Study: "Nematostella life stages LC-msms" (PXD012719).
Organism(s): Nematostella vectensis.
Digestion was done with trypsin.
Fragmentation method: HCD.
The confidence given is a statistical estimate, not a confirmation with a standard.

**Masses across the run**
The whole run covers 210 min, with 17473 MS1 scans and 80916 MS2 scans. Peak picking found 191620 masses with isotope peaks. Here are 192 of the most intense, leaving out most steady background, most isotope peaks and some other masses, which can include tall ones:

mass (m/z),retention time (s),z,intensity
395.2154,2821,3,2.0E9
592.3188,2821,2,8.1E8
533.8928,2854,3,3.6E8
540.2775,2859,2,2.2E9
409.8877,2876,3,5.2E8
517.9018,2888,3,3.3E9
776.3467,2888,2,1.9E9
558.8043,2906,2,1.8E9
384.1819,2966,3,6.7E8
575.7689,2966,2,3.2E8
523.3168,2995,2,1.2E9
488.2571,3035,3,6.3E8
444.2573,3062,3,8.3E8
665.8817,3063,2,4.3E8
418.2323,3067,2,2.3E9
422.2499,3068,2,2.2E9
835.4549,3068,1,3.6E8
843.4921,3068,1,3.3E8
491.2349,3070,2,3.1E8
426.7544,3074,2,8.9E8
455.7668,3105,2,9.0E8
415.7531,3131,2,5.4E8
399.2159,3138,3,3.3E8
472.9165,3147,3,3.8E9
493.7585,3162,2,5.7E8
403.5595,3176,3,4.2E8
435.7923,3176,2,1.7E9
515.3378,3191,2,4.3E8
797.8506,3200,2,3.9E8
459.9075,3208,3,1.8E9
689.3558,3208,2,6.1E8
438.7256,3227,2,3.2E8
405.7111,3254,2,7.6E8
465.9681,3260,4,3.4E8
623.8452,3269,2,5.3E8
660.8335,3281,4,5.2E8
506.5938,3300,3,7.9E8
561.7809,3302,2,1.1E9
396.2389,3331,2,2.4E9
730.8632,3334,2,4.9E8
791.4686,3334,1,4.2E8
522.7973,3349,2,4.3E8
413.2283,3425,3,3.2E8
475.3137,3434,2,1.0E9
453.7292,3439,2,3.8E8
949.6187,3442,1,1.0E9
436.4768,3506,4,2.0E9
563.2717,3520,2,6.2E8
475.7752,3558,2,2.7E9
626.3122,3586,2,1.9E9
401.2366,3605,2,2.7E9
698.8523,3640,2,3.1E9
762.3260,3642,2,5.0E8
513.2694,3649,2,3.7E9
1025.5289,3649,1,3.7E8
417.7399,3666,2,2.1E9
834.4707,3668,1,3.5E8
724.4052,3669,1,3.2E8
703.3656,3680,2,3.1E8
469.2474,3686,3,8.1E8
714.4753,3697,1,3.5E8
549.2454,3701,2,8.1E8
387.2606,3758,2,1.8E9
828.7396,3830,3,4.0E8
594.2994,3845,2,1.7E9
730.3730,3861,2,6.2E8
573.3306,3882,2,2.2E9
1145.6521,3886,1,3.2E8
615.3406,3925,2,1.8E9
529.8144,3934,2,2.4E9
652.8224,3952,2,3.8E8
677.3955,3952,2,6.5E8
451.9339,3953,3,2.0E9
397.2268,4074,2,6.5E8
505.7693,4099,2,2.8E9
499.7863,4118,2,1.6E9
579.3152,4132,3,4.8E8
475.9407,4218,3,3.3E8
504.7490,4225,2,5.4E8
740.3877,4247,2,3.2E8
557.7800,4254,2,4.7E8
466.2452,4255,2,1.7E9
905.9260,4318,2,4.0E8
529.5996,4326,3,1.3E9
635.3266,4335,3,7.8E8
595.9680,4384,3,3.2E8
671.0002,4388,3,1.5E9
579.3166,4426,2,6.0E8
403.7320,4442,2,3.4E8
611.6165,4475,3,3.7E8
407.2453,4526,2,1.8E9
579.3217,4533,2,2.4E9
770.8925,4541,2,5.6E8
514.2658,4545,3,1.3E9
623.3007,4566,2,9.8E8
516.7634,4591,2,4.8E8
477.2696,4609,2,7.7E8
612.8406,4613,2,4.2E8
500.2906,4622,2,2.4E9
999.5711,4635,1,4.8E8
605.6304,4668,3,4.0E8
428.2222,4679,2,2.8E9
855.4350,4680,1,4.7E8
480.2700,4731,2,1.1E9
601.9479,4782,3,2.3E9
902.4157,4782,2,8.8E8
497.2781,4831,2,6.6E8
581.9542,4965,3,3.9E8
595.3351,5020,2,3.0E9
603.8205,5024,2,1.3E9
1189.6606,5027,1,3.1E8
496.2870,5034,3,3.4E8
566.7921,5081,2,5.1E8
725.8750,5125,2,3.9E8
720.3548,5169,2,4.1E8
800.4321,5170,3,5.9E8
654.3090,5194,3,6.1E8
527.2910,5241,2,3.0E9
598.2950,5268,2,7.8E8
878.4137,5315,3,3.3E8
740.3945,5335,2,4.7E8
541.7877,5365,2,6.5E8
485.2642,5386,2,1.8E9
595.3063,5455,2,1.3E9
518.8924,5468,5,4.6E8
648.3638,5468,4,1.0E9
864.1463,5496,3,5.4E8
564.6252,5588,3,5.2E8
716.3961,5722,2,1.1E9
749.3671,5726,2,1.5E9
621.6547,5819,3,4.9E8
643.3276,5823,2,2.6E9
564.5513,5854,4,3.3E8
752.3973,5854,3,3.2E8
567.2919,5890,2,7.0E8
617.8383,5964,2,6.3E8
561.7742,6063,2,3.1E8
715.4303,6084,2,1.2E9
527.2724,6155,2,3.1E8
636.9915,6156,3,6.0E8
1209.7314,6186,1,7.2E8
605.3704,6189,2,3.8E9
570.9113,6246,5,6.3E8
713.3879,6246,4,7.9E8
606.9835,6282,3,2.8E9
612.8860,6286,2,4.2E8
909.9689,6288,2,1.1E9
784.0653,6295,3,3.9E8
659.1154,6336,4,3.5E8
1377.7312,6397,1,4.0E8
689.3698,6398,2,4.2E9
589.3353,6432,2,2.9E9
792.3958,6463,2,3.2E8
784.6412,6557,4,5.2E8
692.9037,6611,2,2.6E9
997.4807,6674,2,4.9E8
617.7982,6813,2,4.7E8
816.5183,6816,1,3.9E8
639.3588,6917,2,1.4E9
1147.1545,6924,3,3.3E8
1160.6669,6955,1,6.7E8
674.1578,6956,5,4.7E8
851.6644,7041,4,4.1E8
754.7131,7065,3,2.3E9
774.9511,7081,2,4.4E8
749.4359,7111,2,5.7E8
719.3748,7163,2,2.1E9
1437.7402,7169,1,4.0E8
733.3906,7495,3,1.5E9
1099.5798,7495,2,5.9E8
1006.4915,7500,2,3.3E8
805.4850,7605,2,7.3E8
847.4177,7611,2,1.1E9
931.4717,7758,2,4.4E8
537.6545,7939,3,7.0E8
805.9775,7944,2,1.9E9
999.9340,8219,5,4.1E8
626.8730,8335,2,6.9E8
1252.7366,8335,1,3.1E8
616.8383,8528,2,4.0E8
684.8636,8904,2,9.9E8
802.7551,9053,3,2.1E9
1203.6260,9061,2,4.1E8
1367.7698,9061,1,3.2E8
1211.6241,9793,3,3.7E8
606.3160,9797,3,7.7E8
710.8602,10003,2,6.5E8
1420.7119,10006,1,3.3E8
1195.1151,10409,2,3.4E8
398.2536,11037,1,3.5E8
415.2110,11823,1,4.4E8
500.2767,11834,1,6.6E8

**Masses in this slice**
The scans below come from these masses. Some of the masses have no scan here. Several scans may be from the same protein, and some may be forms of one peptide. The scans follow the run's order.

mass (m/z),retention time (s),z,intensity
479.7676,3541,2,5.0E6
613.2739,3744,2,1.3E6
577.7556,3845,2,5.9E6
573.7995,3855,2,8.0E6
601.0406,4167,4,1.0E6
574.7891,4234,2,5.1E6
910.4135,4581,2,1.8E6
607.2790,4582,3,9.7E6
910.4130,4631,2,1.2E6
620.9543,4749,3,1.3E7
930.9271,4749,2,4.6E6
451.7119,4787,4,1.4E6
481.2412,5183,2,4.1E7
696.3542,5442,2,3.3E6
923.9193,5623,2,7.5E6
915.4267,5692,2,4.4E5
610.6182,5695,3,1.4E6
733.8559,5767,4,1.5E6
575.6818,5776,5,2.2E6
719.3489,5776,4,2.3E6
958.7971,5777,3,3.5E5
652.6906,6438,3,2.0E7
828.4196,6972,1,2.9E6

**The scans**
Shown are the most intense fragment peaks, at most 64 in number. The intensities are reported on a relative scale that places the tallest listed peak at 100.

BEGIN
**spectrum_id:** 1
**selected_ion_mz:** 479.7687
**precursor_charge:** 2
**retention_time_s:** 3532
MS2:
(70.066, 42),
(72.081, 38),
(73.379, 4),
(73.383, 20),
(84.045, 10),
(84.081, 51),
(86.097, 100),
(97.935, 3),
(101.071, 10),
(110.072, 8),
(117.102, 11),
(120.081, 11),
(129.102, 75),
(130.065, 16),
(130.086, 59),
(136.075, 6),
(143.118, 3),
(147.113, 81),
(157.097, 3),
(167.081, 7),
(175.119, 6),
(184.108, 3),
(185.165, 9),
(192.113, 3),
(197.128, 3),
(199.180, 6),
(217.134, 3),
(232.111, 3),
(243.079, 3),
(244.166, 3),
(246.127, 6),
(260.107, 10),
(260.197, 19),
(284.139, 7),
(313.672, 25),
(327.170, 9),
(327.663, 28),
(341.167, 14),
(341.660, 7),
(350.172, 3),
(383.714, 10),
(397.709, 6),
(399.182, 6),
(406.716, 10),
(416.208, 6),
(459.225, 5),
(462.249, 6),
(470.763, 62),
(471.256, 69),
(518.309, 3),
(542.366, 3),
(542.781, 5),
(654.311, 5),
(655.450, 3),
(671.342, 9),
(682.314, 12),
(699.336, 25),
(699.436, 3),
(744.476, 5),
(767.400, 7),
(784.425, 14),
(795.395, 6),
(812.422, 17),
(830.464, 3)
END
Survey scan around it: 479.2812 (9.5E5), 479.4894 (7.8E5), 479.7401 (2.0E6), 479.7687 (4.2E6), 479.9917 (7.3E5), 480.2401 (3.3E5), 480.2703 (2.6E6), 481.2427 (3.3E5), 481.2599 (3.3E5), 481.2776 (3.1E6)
Matches:
* QMRPWLK (95%)
Assigned peaks:
imm(P)	70.066
imm(Q-NH3)	84.045
imm(K-NH3)	84.081
imm(L/I)	86.097
a1	101.071
y1-H2O	129.102
y1-NH3	130.086
y1	147.113
a2	232.111
b2-NH3	243.079
b2	260.107
y2	260.197
int. PW	284.139
b5-H2O²⁺	341.167
b5-NH3²⁺	341.660
b5²⁺	350.172
b6-H2O²⁺	397.709
b3-NH3	399.182
b6²⁺	406.716
b3	416.208
precursor-H2O²⁺	470.763
precursor-NH3²⁺	471.256
a5	671.342
b5-NH3	682.314
b5	699.336
y5	699.436
a6	784.425
b6-NH3	795.395
b6	812.422
y6	830.464

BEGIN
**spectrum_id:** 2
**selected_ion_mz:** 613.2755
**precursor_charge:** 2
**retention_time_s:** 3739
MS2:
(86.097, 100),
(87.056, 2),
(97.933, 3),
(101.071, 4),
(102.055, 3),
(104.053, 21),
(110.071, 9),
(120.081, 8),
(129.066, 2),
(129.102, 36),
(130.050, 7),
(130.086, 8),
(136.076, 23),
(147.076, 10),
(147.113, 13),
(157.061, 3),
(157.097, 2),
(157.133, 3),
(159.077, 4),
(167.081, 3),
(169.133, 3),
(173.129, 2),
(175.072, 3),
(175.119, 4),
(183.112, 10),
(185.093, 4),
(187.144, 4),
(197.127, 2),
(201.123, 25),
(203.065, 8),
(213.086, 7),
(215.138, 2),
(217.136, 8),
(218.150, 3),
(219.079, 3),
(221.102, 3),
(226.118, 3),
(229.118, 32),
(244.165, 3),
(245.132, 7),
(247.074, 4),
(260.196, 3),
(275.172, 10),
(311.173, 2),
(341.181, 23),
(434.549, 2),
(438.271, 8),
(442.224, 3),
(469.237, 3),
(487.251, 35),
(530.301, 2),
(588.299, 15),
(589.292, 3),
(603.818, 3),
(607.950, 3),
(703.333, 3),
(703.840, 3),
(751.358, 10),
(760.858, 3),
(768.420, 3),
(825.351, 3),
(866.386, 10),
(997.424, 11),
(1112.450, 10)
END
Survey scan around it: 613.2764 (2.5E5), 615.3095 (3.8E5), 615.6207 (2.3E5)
Matches:
* IDMDYTPDKQ (99%)
Assigned peaks:
imm(L/I)	86.097
imm(Q)	101.071
imm(M)	104.053
y1-H2O	129.066
y1-NH3	130.050
imm(Y)	136.076
y1	147.076
int. PD-CO	185.093
a2	201.123
int. PD	213.086
int. DM-CO	219.079
b2	229.118
int. DM	247.074
y2	275.172
int. PDK	341.181
y4-H2O	469.237
y4	487.251
y5	588.299
y6	751.358
y7	866.386
y8	997.424
y9	1112.450

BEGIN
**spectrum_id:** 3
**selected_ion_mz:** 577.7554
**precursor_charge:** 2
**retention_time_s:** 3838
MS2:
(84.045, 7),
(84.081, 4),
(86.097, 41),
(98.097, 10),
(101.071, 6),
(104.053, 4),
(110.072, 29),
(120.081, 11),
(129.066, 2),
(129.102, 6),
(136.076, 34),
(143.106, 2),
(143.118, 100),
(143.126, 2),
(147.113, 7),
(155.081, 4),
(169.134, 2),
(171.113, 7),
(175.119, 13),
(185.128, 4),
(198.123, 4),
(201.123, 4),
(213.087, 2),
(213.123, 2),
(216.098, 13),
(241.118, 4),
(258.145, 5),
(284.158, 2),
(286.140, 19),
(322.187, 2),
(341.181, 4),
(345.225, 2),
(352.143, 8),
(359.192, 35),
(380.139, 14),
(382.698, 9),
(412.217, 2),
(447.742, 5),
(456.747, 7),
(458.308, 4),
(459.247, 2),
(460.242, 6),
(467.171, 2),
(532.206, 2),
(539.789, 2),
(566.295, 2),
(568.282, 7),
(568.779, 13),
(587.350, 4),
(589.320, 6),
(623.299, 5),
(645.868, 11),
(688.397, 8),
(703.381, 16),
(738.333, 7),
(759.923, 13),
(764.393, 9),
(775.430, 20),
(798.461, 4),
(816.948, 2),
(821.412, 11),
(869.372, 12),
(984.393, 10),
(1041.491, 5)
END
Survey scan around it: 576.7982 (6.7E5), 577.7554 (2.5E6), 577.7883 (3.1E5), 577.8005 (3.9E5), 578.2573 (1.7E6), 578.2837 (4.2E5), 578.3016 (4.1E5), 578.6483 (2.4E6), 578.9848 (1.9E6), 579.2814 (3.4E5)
Matches:
* [Carbamidomethyl]-IDMDYTPDK (85%)
Assigned peaks:
imm(K-NH3)	84.081
imm(L/I)	86.097
imm(M)	104.053
y1-H2O	129.102
imm(Y)	136.076
a1	143.118
y1	147.113
b1	171.113
int. PD	213.087
a2	258.145
b2	286.140
y3-H2O	341.181
y3	359.192
y4	460.242
b4	532.206
y5	623.299
y6	738.333
y7	869.372
y8	984.393

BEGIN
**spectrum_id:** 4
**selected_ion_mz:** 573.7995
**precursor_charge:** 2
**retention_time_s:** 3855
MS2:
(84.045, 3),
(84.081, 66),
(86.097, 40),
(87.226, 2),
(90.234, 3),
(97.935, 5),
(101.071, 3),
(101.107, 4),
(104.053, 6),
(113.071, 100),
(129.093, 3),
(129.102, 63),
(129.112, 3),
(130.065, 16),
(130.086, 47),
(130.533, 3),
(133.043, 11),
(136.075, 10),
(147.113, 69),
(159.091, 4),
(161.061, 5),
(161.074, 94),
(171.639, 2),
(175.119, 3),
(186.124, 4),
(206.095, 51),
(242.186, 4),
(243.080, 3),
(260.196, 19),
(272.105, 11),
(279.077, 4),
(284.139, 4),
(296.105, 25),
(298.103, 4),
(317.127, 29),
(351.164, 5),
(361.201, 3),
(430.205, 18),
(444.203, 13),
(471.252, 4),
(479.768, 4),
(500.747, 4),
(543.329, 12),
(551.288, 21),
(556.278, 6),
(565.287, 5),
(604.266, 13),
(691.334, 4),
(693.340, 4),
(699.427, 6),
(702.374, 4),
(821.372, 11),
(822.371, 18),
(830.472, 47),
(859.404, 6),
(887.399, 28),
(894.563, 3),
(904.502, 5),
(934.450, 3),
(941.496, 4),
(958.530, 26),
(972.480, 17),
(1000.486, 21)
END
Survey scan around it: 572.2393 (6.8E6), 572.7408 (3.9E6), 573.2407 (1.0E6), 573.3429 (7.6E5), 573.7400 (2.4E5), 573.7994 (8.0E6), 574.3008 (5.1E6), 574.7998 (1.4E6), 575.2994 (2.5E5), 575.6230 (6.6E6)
Relative to scan 1, the neutral mass is about 188.06 Da heavier. Recurring here: that scan's y1, y2, y5 and y6. Shifted by that mass, divided by the ion's charge: scan 1's b3 to 604.266 (b4 here), b5 to 887.399 (b6 here), b5²⁺ to 444.203 (b6²⁺ here), b6 to 1000.486 (b7 here), b6²⁺ to 500.747 (b7²⁺ here).
Matches:
* [Carbamidomethyl]-MQMRPWLK (70%)
* M[Carbamidomethyl]QMRPWLK (15%)
The site of the modification is ambiguous.
Assigned peaks for the first candidate:
imm(Q-NH3)	84.045
imm(K-NH3)	84.081
imm(L/I)	86.097
imm(Q)	101.071
imm(K)	101.107
imm(M)	104.053
y1-H2O	129.102
imm(R)	129.112
y1-NH3	130.086
y1	147.113
imm(W)	159.091
a1	161.074
y2-H2O	242.186
y2	260.196
int. PW	284.139
b2	317.127
b5²⁺	351.164
b6²⁺	444.203
y7-NH3²⁺	471.252
y7²⁺	479.768
b7²⁺	500.747
y4	543.329
precursor-NH3²⁺	565.287
b4	604.266
y5	699.427
y6	830.472
a6	859.404
b6	887.399
y7-NH3	941.496
y7	958.530
b7	1000.486

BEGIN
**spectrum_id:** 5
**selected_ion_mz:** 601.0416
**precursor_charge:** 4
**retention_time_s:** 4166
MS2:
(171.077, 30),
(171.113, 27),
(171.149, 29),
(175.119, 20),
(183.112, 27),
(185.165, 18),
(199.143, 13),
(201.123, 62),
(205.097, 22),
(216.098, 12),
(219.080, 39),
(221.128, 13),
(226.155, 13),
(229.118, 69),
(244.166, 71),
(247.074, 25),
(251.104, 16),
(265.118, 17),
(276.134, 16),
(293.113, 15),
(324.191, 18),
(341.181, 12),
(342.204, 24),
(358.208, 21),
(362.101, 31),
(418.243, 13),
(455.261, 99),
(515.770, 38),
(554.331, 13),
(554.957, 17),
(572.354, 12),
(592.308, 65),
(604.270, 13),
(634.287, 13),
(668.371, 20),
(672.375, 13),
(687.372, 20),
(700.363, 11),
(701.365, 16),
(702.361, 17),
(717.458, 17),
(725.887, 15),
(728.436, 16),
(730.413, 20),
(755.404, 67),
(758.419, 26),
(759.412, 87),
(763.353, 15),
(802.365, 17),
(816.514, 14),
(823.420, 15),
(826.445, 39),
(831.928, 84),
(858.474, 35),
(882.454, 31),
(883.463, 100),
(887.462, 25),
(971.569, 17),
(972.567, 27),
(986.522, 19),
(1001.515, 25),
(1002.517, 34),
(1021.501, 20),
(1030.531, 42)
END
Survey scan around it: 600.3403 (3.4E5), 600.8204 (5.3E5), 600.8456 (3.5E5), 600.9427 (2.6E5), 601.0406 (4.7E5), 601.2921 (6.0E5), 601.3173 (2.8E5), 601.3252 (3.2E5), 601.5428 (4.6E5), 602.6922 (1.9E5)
Matches:
* IDMDYTPDKQYTW[Oxidation]KIENPK (70%)
Assigned peaks:
a2	201.123
y2-H2O	226.155
b2	229.118
y2	244.166
y3-NH3	341.181
y3	358.208
int. DMD	362.101
y13³⁺	554.957
b10²⁺	604.270
y11²⁺	725.887
y6	728.436
y18³⁺	763.353
y13-NH3²⁺	823.420
y13²⁺	831.928
y14²⁺	882.454
y16²⁺	1021.501

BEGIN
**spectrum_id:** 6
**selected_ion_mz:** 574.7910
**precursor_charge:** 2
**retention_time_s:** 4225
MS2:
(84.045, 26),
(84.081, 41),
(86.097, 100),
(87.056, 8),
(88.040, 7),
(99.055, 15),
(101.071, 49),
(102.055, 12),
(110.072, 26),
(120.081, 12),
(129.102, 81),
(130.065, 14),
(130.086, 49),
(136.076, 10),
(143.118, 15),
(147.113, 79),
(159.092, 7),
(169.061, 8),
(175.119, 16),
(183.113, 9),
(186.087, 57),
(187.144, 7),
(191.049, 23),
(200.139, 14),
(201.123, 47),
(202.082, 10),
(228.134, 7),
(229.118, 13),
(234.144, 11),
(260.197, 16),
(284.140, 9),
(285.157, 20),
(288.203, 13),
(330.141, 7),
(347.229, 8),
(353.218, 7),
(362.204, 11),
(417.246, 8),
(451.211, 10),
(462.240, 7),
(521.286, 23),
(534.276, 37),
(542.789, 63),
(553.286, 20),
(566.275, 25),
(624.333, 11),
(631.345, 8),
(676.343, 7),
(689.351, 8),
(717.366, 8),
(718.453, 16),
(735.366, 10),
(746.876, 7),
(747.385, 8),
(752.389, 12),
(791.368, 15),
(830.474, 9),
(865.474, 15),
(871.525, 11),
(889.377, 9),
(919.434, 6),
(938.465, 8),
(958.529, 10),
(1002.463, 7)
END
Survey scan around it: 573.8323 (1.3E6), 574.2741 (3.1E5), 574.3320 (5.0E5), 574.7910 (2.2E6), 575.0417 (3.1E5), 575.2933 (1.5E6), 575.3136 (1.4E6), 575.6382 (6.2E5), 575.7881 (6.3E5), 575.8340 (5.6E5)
Relative to scan 1, the neutral mass is about 190.04 Da heavier. Shared peaks include scan 1's y1, y2 and y6. Moved by the same mass: scan 1's b5 to 889.377 (b6 here), b6 to 1002.463 (b7 here).
Matches:
* [Carbamyl]-M[Oxidation]QMRPWLK (90%)
Assigned peaks:
imm(Q-NH3)	84.045
imm(K-NH3)	84.081
imm(L/I)	86.097
imm(Q)	101.071
y1-H2O	129.102
y1-NH3	130.086
y1	147.113
imm(W)	159.092
b1	191.049
y2	260.197
precursor-CH4SO²⁺	542.789
precursor-NH3²⁺	566.275
y6	830.474
b6	889.377
b7-CH4SO	938.465
y7	958.529
b7	1002.463

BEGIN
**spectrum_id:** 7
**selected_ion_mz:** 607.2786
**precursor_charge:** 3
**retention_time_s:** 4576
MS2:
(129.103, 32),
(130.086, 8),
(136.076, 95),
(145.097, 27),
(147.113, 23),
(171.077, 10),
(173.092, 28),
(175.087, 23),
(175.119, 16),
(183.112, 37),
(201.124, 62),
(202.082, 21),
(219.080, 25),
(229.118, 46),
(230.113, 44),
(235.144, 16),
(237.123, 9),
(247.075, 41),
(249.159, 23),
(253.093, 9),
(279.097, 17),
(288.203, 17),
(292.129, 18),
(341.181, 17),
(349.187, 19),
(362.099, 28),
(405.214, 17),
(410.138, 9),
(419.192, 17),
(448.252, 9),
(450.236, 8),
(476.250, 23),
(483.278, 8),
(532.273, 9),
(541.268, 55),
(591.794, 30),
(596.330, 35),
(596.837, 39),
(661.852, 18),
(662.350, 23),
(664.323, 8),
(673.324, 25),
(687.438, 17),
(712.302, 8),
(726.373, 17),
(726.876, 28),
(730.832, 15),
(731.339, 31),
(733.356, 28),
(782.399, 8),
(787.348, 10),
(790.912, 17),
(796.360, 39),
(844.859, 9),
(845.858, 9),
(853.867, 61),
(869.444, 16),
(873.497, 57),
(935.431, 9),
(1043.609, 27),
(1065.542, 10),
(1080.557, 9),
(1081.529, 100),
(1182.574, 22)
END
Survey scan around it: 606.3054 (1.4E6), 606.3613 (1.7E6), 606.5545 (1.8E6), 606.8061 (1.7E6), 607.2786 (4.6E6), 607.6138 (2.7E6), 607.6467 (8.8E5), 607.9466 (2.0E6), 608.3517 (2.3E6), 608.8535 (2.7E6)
Relative to scan 2, this peptide measures about 594.28 Da heavier. The peaks in common include scan 2's b2. Moved by the same mass: that scan's y2 to 869.444 (y6 here), y4 to 1081.529 (y8 here), y5 to 1182.574 (y9 here).
Matches:
* IDMDYTPDKQYTW[Oxidation]K (90%)
Assigned peaks:
y1-H2O	129.103
y1-NH3	130.086
imm(Y)	136.076
y1	147.113
a2	201.124
int. DM-CO	219.080
b2	229.118
int. DM	247.075
int. DY	279.097
int. QY	292.129
int. PDK	341.181
y2	349.187
int. DMD	362.099
int. MDY	410.138
y3	450.236
y8²⁺	541.268
y9²⁺	591.794
y10-H2O²⁺	664.323
y10²⁺	673.324
y11²⁺	730.832
int. PDKQYT	733.356
y12-H2O²⁺	787.348
y12²⁺	796.360
y13-H2O²⁺	844.859
y13²⁺	853.867
y6	869.444
y8	1081.529
y9	1182.574

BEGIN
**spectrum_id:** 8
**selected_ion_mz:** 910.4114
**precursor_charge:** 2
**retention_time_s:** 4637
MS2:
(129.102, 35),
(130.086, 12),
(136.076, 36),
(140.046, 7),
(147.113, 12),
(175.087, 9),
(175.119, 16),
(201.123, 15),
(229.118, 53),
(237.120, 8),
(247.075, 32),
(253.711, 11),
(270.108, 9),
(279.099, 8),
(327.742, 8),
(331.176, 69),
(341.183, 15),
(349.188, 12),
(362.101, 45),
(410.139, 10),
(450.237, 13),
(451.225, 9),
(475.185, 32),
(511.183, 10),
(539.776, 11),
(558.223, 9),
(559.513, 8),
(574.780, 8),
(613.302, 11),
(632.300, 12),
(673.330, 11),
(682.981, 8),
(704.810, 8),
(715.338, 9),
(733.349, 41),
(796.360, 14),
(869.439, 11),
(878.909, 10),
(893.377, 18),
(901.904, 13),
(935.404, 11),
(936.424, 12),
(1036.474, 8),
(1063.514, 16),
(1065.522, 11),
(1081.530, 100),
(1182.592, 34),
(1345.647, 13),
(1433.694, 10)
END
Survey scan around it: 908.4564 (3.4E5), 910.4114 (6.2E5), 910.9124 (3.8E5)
The same neutral mass as scan 7, at another charge. The peaks in common include that scan's y1, y2, y3, y6, y8, y9, y10²⁺ and y12²⁺.
Matches:
* IDMDYTPDKQYTW[Oxidation]K (90%)
Assigned peaks:
y1-H2O	129.102
y1-NH3	130.086
imm(Y)	136.076
y1	147.113
a2	201.123
b2	229.118
int. DM	247.075
int. DY	279.099
y2-H2O	331.176
int. PDK	341.183
y2	349.188
int. DMD	362.101
int. MDY	410.139
y3	450.237
b4	475.185
int. MDYT	511.183
y4	613.302
y10²⁺	673.330
int. PDKQYT	733.349
y12²⁺	796.360
y6	869.439
precursor-NH3²⁺	901.904
y8-H2O	1063.514
y8	1081.530
y9	1182.592
y10	1345.647

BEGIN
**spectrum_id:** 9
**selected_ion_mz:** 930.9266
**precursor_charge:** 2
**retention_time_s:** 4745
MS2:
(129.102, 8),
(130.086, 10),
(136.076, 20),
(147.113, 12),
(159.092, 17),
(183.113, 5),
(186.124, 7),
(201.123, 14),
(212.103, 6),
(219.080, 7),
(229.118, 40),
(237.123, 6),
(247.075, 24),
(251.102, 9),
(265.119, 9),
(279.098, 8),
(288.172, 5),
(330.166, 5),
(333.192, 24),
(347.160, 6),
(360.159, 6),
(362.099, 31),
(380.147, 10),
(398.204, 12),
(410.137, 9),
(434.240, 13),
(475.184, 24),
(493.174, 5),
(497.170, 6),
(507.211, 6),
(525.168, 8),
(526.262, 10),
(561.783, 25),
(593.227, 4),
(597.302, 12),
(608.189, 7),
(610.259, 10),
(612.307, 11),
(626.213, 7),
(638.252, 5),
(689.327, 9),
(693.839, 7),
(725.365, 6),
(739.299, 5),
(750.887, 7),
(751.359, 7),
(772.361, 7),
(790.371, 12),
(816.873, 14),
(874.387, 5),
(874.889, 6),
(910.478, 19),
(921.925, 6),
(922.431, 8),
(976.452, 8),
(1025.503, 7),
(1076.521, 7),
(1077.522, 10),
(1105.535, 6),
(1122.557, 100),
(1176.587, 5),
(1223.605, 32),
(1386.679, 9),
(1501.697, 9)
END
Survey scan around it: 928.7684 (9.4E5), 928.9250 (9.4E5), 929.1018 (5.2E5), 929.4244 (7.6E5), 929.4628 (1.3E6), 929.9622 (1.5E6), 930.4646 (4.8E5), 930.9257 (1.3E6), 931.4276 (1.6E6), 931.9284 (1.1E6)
Compared with scan 7, this peptide measures about 41.02 Da heavier. Recurring here: that scan's b2 and y1. Shifted by that mass, divided by the ion's charge: that scan's y6 to 910.478, y8 to 1122.557, y8²⁺ to 561.783, y9 to 1223.605, y9²⁺ to 612.307.
Matches:
* IDMDYTPDK[Carbamidomethyl]QYTWK (90%)
Assigned peaks:
y1-H2O	129.102
y1-NH3	130.086
imm(Y)	136.076
y1	147.113
imm(W)	159.092
a2	201.123
int. DM-CO	219.080
b2	229.118
int. YT-CO	237.123
int. DM	247.075
int. DY-CO	251.102
int. YT	265.119
int. DY	279.098
y2	333.192
b3	360.159
int. DMD	362.099
int. DYT	380.147
int. PDK[Carbamidomethyl]	398.204
int. MDY	410.137
y3	434.240
b4	475.184
int. DMDY	525.168
int. PDK[Carbamidomethyl]Q	526.262
y8²⁺	561.783
y4	597.302
a5	610.259
y9²⁺	612.307
b5	638.252
int. PDK[Carbamidomethyl]QY	689.327
y10²⁺	693.839
y5	725.365
b6	739.299
y11²⁺	751.359
int. PDK[Carbamidomethyl]QYT	790.371
y12²⁺	816.873
y13²⁺	874.387
y13²⁺ iso1	874.889
y6	910.478
precursor-H2O²⁺	921.925
precursor-H2O²⁺ iso1	922.431
y7	1025.503
y8-NH3	1105.535
y8	1122.557
y9	1223.605
y10	1386.679
y11	1501.697

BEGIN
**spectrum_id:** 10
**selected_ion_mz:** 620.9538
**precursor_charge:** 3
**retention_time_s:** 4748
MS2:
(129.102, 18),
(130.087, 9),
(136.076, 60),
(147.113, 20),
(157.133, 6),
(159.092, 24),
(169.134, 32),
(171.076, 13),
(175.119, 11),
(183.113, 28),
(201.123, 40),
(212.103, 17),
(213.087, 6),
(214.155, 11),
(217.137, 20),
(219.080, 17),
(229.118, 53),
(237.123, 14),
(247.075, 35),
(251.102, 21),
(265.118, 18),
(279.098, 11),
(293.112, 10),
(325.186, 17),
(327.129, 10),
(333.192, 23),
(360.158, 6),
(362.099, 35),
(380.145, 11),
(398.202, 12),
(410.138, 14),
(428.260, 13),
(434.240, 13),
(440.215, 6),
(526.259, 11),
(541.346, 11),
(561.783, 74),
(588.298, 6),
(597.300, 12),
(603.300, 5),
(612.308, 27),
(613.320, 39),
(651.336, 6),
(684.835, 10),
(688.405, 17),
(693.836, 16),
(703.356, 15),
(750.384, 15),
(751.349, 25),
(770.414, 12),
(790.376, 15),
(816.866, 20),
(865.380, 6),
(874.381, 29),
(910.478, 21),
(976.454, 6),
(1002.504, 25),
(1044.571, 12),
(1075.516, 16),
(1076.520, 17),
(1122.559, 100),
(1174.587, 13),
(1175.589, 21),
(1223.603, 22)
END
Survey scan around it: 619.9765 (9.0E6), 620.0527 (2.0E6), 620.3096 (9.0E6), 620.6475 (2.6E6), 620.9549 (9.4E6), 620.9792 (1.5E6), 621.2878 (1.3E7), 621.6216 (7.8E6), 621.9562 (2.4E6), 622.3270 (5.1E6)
The same neutral mass as scan 9, in a different charge state and at about the same time. Recurring here: that scan's y8, y8²⁺, y9, y9²⁺, y10²⁺, y11²⁺, y12²⁺ and y13²⁺.
Matches:
* IDMDYTPDK[Carbamidomethyl]QYTWK (70%)
Assigned peaks:
y1-H2O	129.102
y1-NH3	130.087
imm(Y)	136.076
y1	147.113
imm(W)	159.092
a2	201.123
int. PD	213.087
int. DM-CO	219.080
b2	229.118
int. YT-CO	237.123
int. DM	247.075
int. DY-CO	251.102
int. YT	265.118
int. DY	279.098
y2	333.192
b3	360.158
int. DMD	362.099
int. DYT	380.145
int. PDK[Carbamidomethyl]	398.202
int. MDY	410.138
y3	434.240
int. PDK[Carbamidomethyl]Q	526.259
y8²⁺	561.783
y4	597.300
y9-H2O²⁺	603.300
y9²⁺	612.308
y10-H2O²⁺	684.835
y10²⁺	693.836
y11²⁺	751.349
int. PDK[Carbamidomethyl]QYT	790.376
y12²⁺	816.866
y13-H2O²⁺	865.380
y13²⁺	874.381
y6	910.478
y8	1122.559
y9	1223.603

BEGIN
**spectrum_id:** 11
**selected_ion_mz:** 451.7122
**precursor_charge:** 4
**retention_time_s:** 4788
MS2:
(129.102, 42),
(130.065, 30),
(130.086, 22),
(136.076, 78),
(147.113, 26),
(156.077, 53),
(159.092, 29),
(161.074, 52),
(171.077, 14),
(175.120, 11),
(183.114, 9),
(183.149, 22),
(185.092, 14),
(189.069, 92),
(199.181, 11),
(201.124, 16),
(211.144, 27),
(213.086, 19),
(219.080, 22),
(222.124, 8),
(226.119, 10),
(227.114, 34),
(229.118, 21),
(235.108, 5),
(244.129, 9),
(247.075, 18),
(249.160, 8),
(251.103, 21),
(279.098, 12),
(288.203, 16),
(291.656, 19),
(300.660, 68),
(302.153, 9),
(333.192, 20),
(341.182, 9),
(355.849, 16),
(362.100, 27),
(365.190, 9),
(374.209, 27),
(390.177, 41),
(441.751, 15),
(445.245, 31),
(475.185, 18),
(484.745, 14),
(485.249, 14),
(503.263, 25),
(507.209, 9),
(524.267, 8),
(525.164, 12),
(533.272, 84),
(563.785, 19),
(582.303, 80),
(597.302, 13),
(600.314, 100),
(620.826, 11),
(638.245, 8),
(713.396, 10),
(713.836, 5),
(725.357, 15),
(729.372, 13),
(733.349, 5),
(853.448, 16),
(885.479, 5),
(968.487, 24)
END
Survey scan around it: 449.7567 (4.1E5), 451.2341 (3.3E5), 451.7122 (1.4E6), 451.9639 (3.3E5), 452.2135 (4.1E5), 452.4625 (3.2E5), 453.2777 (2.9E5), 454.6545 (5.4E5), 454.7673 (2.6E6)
Against scan 9, this peptide measures about 57.02 Da lighter. Recurring here: scan 9's b2, b4, b5, y1, y2, y4 and y5. Moved by the same mass, divided by the ion's charge: that scan's y6 to 853.448, y7 to 968.487, y8²⁺ to 533.272.
Matches:
* IDMDYTPDKQYTWK (99%)
Assigned peaks:
y1-H2O	129.102
y1-NH3	130.086
imm(Y)	136.076
y1	147.113
imm(W)	159.092
a2	201.124
b2	229.118
y2	333.192
int. PDK	341.182
y8³⁺	355.849
int. DMD	362.100
b4	475.185
y7²⁺	484.745
y7²⁺ iso1	485.249
y8-H2O²⁺	524.267
int. DMDY	525.164
y8²⁺	533.272
y4	597.302
b5	638.245
y11-H2O²⁺	713.836
y5	725.357
int. PDKQYT	733.349
y6	853.448
y7	968.487

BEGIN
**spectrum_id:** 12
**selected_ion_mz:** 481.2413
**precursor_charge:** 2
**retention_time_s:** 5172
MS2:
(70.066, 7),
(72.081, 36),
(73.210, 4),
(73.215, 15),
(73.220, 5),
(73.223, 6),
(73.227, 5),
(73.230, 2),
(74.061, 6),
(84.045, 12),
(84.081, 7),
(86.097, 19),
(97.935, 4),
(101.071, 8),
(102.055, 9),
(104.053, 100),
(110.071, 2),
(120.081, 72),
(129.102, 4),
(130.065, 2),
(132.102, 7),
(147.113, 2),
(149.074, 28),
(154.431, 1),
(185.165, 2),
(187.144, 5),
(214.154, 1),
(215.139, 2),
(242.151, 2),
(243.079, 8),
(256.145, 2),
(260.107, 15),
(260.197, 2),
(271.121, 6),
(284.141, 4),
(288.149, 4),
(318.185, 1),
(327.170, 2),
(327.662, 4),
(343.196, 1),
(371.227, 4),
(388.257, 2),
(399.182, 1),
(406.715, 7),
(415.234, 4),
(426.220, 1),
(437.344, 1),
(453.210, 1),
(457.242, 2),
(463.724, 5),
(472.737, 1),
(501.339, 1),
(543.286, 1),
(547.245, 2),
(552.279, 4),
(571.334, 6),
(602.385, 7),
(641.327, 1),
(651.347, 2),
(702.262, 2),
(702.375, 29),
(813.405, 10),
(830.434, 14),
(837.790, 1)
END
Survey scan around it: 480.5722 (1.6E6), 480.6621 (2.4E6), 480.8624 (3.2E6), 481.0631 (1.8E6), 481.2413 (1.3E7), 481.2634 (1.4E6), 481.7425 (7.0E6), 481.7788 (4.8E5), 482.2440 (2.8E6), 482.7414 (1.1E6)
Matches:
* MQMRPWL (99%)
Assigned peaks:
imm(P)	70.066
imm(Q-NH3)	84.045
imm(L/I)	86.097
imm(Q)	101.071
imm(M)	104.053
y1	132.102
b2-NH3	243.079
int. PW-CO	256.145
b2	260.107
int. PW	284.141
int. MR	288.149
y2	318.185
y3	415.234
b4	547.245
y4	571.334
y5	702.375
y6-NH3	813.405
y6	830.434

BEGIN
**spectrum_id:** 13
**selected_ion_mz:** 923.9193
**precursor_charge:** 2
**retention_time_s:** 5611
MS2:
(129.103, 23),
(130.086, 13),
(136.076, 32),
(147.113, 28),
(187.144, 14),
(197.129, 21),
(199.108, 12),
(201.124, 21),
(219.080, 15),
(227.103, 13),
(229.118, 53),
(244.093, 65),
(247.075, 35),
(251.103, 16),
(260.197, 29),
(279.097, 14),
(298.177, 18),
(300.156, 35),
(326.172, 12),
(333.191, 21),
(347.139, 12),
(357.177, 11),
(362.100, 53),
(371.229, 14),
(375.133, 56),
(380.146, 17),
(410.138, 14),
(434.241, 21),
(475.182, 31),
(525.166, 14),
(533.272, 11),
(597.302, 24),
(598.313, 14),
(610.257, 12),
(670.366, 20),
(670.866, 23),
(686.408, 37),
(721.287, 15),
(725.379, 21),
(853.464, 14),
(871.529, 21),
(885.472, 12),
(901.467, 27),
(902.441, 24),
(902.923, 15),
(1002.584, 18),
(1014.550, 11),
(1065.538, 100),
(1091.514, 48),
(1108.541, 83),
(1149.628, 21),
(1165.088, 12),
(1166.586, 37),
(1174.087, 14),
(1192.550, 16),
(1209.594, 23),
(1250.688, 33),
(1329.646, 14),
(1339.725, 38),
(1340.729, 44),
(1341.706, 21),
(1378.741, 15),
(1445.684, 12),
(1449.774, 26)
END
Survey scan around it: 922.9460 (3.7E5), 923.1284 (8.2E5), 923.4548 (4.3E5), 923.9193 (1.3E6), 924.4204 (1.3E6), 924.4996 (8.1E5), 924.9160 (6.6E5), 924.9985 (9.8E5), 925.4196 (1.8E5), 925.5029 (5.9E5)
Matches: not identified

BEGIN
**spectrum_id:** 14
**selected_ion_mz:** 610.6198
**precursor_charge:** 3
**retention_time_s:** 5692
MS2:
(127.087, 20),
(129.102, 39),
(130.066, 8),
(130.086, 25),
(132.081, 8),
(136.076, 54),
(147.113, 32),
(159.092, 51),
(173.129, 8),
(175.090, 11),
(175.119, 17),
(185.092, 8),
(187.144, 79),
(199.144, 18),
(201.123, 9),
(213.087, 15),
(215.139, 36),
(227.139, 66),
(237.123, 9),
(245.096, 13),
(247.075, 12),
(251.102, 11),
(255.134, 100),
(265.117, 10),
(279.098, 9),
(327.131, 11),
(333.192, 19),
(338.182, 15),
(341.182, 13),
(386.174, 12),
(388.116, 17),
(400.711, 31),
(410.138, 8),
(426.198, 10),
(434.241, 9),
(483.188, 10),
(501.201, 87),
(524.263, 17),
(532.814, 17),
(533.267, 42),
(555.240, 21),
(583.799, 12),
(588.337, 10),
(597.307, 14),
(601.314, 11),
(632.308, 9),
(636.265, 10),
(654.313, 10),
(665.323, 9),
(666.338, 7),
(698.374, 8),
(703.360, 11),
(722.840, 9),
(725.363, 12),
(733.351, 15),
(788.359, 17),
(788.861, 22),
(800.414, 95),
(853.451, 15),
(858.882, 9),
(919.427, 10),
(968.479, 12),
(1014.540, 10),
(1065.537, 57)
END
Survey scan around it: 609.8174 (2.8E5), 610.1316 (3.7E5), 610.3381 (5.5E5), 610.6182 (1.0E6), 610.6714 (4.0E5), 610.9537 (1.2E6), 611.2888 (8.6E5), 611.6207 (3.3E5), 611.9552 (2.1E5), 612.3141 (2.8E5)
Compared with scan 11, the neutral mass is about 26.02 Da heavier. The peaks in common include scan 11's y1, y2, y4, y5, y6, y7 and y8²⁺. Shifted by that mass: scan 11's b2 to 255.134, b4 to 501.201.
Matches:
* [Delta:H(2)C(2)]-IDMDYTPDKQYTWK (85%)
Assigned peaks:
y1-H2O	129.102
y1-NH3	130.086
imm(Y)	136.076
y1	147.113
imm(W)	159.092
int. PD-CO	185.092
int. PD	213.087
a2	227.139
b2-H2O	237.123
int. DM	247.075
int. DY-CO	251.102
b2	255.134
int. YT	265.117
int. DY	279.098
y2	333.192
int. PDK	341.182
b3	386.174
int. MDY	410.138
y3	434.241
b4-H2O	483.188
b4	501.201
y8-H2O²⁺	524.263
y8²⁺	533.267
y9²⁺	583.799
y4	597.307
int. PDKQY	632.308
y10²⁺	665.323
y11²⁺	722.840
y5	725.363
int. PDKQYT	733.351
y12²⁺	788.359
y12²⁺ iso1	788.861
y6	853.451
y7	968.479
y8	1065.537

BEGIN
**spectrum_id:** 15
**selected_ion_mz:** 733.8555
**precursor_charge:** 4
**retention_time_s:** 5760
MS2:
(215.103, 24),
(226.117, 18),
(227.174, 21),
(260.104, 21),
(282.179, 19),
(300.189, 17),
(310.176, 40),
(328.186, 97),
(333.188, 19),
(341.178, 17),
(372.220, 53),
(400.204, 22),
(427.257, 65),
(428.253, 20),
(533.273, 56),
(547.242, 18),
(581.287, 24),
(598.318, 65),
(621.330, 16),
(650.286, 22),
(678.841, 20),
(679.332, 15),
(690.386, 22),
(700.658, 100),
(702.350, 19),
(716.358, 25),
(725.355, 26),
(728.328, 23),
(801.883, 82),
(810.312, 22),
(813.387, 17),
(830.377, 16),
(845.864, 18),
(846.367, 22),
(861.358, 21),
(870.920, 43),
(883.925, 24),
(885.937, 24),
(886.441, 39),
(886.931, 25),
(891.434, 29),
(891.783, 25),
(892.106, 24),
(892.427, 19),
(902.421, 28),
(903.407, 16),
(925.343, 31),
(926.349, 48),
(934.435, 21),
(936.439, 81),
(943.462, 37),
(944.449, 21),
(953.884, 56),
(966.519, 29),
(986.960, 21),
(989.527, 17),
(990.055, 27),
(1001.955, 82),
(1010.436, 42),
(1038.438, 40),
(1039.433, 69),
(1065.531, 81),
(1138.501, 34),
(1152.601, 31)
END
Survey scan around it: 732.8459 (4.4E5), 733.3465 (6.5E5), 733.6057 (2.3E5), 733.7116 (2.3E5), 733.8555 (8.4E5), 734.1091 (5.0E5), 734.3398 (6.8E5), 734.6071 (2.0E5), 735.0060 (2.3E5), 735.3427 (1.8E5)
Matches:
* MQMRPWLK[Carboxymethyl]IDMDYTPDKQYTWK (40%)
Assigned peaks:
b2	260.104
y2	333.188
y8²⁺	533.273
b4	547.242
b10²⁺	679.332
y5	725.355
b6	830.377
y13²⁺	845.864
y13²⁺ iso1	846.367
y20³⁺	891.783
y14²⁺	902.421
b14²⁺	934.435
b7	943.462
y15-NH3²⁺	986.960
y8	1065.531

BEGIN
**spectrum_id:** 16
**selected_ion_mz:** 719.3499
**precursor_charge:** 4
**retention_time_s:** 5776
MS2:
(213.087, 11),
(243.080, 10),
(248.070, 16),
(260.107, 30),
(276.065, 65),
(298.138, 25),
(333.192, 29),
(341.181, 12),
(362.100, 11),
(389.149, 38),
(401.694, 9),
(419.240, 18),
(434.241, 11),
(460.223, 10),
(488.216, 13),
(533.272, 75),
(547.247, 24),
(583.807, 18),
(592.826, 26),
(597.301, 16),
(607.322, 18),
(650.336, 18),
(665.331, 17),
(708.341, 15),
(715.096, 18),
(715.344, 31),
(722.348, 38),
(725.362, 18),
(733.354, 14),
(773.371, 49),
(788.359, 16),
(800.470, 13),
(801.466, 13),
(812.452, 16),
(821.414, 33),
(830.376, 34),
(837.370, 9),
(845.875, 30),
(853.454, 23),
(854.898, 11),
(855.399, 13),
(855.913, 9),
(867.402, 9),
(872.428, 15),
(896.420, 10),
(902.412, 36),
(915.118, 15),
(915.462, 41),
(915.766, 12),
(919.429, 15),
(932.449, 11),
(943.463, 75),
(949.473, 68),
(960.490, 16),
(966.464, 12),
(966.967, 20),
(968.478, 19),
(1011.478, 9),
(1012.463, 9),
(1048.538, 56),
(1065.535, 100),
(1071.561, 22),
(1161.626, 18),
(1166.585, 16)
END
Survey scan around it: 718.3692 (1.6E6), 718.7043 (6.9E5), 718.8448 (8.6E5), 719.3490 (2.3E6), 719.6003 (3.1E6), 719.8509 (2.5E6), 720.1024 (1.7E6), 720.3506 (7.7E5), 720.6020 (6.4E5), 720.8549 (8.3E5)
Relative to scan 9, this peptide measures about 1013.53 Da heavier. Shared peaks include that scan's y2, y3, y4 and y5.
Matches:
* MQMRPWLKIDMDYTPDKQYTWK (99%)
Assigned peaks:
int. PD	213.087
b2-NH3	243.080
b2	260.107
y2	333.192
int. PDK	341.181
int. DMD	362.100
y3	434.241
y8²⁺	533.272
b4	547.247
b9²⁺	592.826
y4	597.301
b10²⁺	650.336
y10²⁺	665.331
y5-NH3	708.341
precursor-NH3⁴⁺	715.096
precursor-NH3⁴⁺ iso1	715.344
y5	725.362
int. PDKQYT	733.354
b12²⁺	773.371
y12²⁺	788.359
b6	830.376
y13-NH3²⁺	837.370
y13²⁺	845.875
y6	853.454
b13²⁺	854.898
b13²⁺ iso1	855.399
y20³⁺	872.428
b14-H2O²⁺	896.420
y14²⁺	902.412
y21³⁺	915.118
b7	943.463
y15²⁺	966.464
y15²⁺ iso1	966.967
y7	968.478
b16²⁺	1011.478
y8	1065.535
b8	1071.561
y9	1166.585

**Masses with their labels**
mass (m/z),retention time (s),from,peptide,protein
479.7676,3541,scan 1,QMRPWLK,Vitellogenin (A7S177)
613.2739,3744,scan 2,IDMDYTPDKQ,Vitellogenin (A7S177)
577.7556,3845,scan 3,[Carbamidomethyl]-IDMDYTPDK,Vitellogenin (A7S177)
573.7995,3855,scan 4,[Carbamidomethyl]-MQMRPWLK (site uncertain),Vitellogenin (A7S177)
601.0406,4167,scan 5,IDMDYTPDKQYTW[Oxidation]KIENPK (uncertain),"Vitellogenin (A7S177), if the peptide is right"
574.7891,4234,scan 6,[Carbamyl]-M[Oxidation]QMRPWLK,Vitellogenin (A7S177)
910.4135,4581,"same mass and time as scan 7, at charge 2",IDMDYTPDKQYTW[Oxidation]K,Vitellogenin (A7S177)
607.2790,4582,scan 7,IDMDYTPDKQYTW[Oxidation]K,Vitellogenin (A7S177)
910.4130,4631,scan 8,IDMDYTPDKQYTW[Oxidation]K,Vitellogenin (A7S177)
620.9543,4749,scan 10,IDMDYTPDK[Carbamidomethyl]QYTWK (uncertain),"Vitellogenin (A7S177), if the peptide is right"
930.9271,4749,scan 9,IDMDYTPDK[Carbamidomethyl]QYTWK,Vitellogenin (A7S177)
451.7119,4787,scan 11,IDMDYTPDKQYTWK,Vitellogenin (A7S177)
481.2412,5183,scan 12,MQMRPWL,Vitellogenin (A7S177)
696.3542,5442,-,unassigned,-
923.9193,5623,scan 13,unassigned,-
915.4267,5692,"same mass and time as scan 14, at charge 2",[Delta:H(2)C(2)]-IDMDYTPDKQYTWK,Vitellogenin (A7S177)
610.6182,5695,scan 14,[Delta:H(2)C(2)]-IDMDYTPDKQYTWK,Vitellogenin (A7S177)
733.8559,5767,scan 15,MQMRPWLK[Carboxymethyl]IDMDYTPDKQYTWK (only a guess),"Vitellogenin (A7S177), if the peptide is right"
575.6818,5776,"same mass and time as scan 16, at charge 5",MQMRPWLKIDMDYTPDKQYTWK,Vitellogenin (A7S177)
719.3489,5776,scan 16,MQMRPWLKIDMDYTPDKQYTWK,Vitellogenin (A7S177)
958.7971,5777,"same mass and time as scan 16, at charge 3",MQMRPWLKIDMDYTPDKQYTWK,Vitellogenin (A7S177)
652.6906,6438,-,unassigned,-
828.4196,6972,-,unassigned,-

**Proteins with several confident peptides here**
- Scans 1, 2, 3, 4, 6, 7, 8, 9, 11, 12, 14 and 16: 7 peptides of Vitellogenin (NEMVEDRAFT_v1g205229, A7S177). These scans cover residues 987-1008 of its 1488 residues. Scans 5, 10 and 15 may belong here too.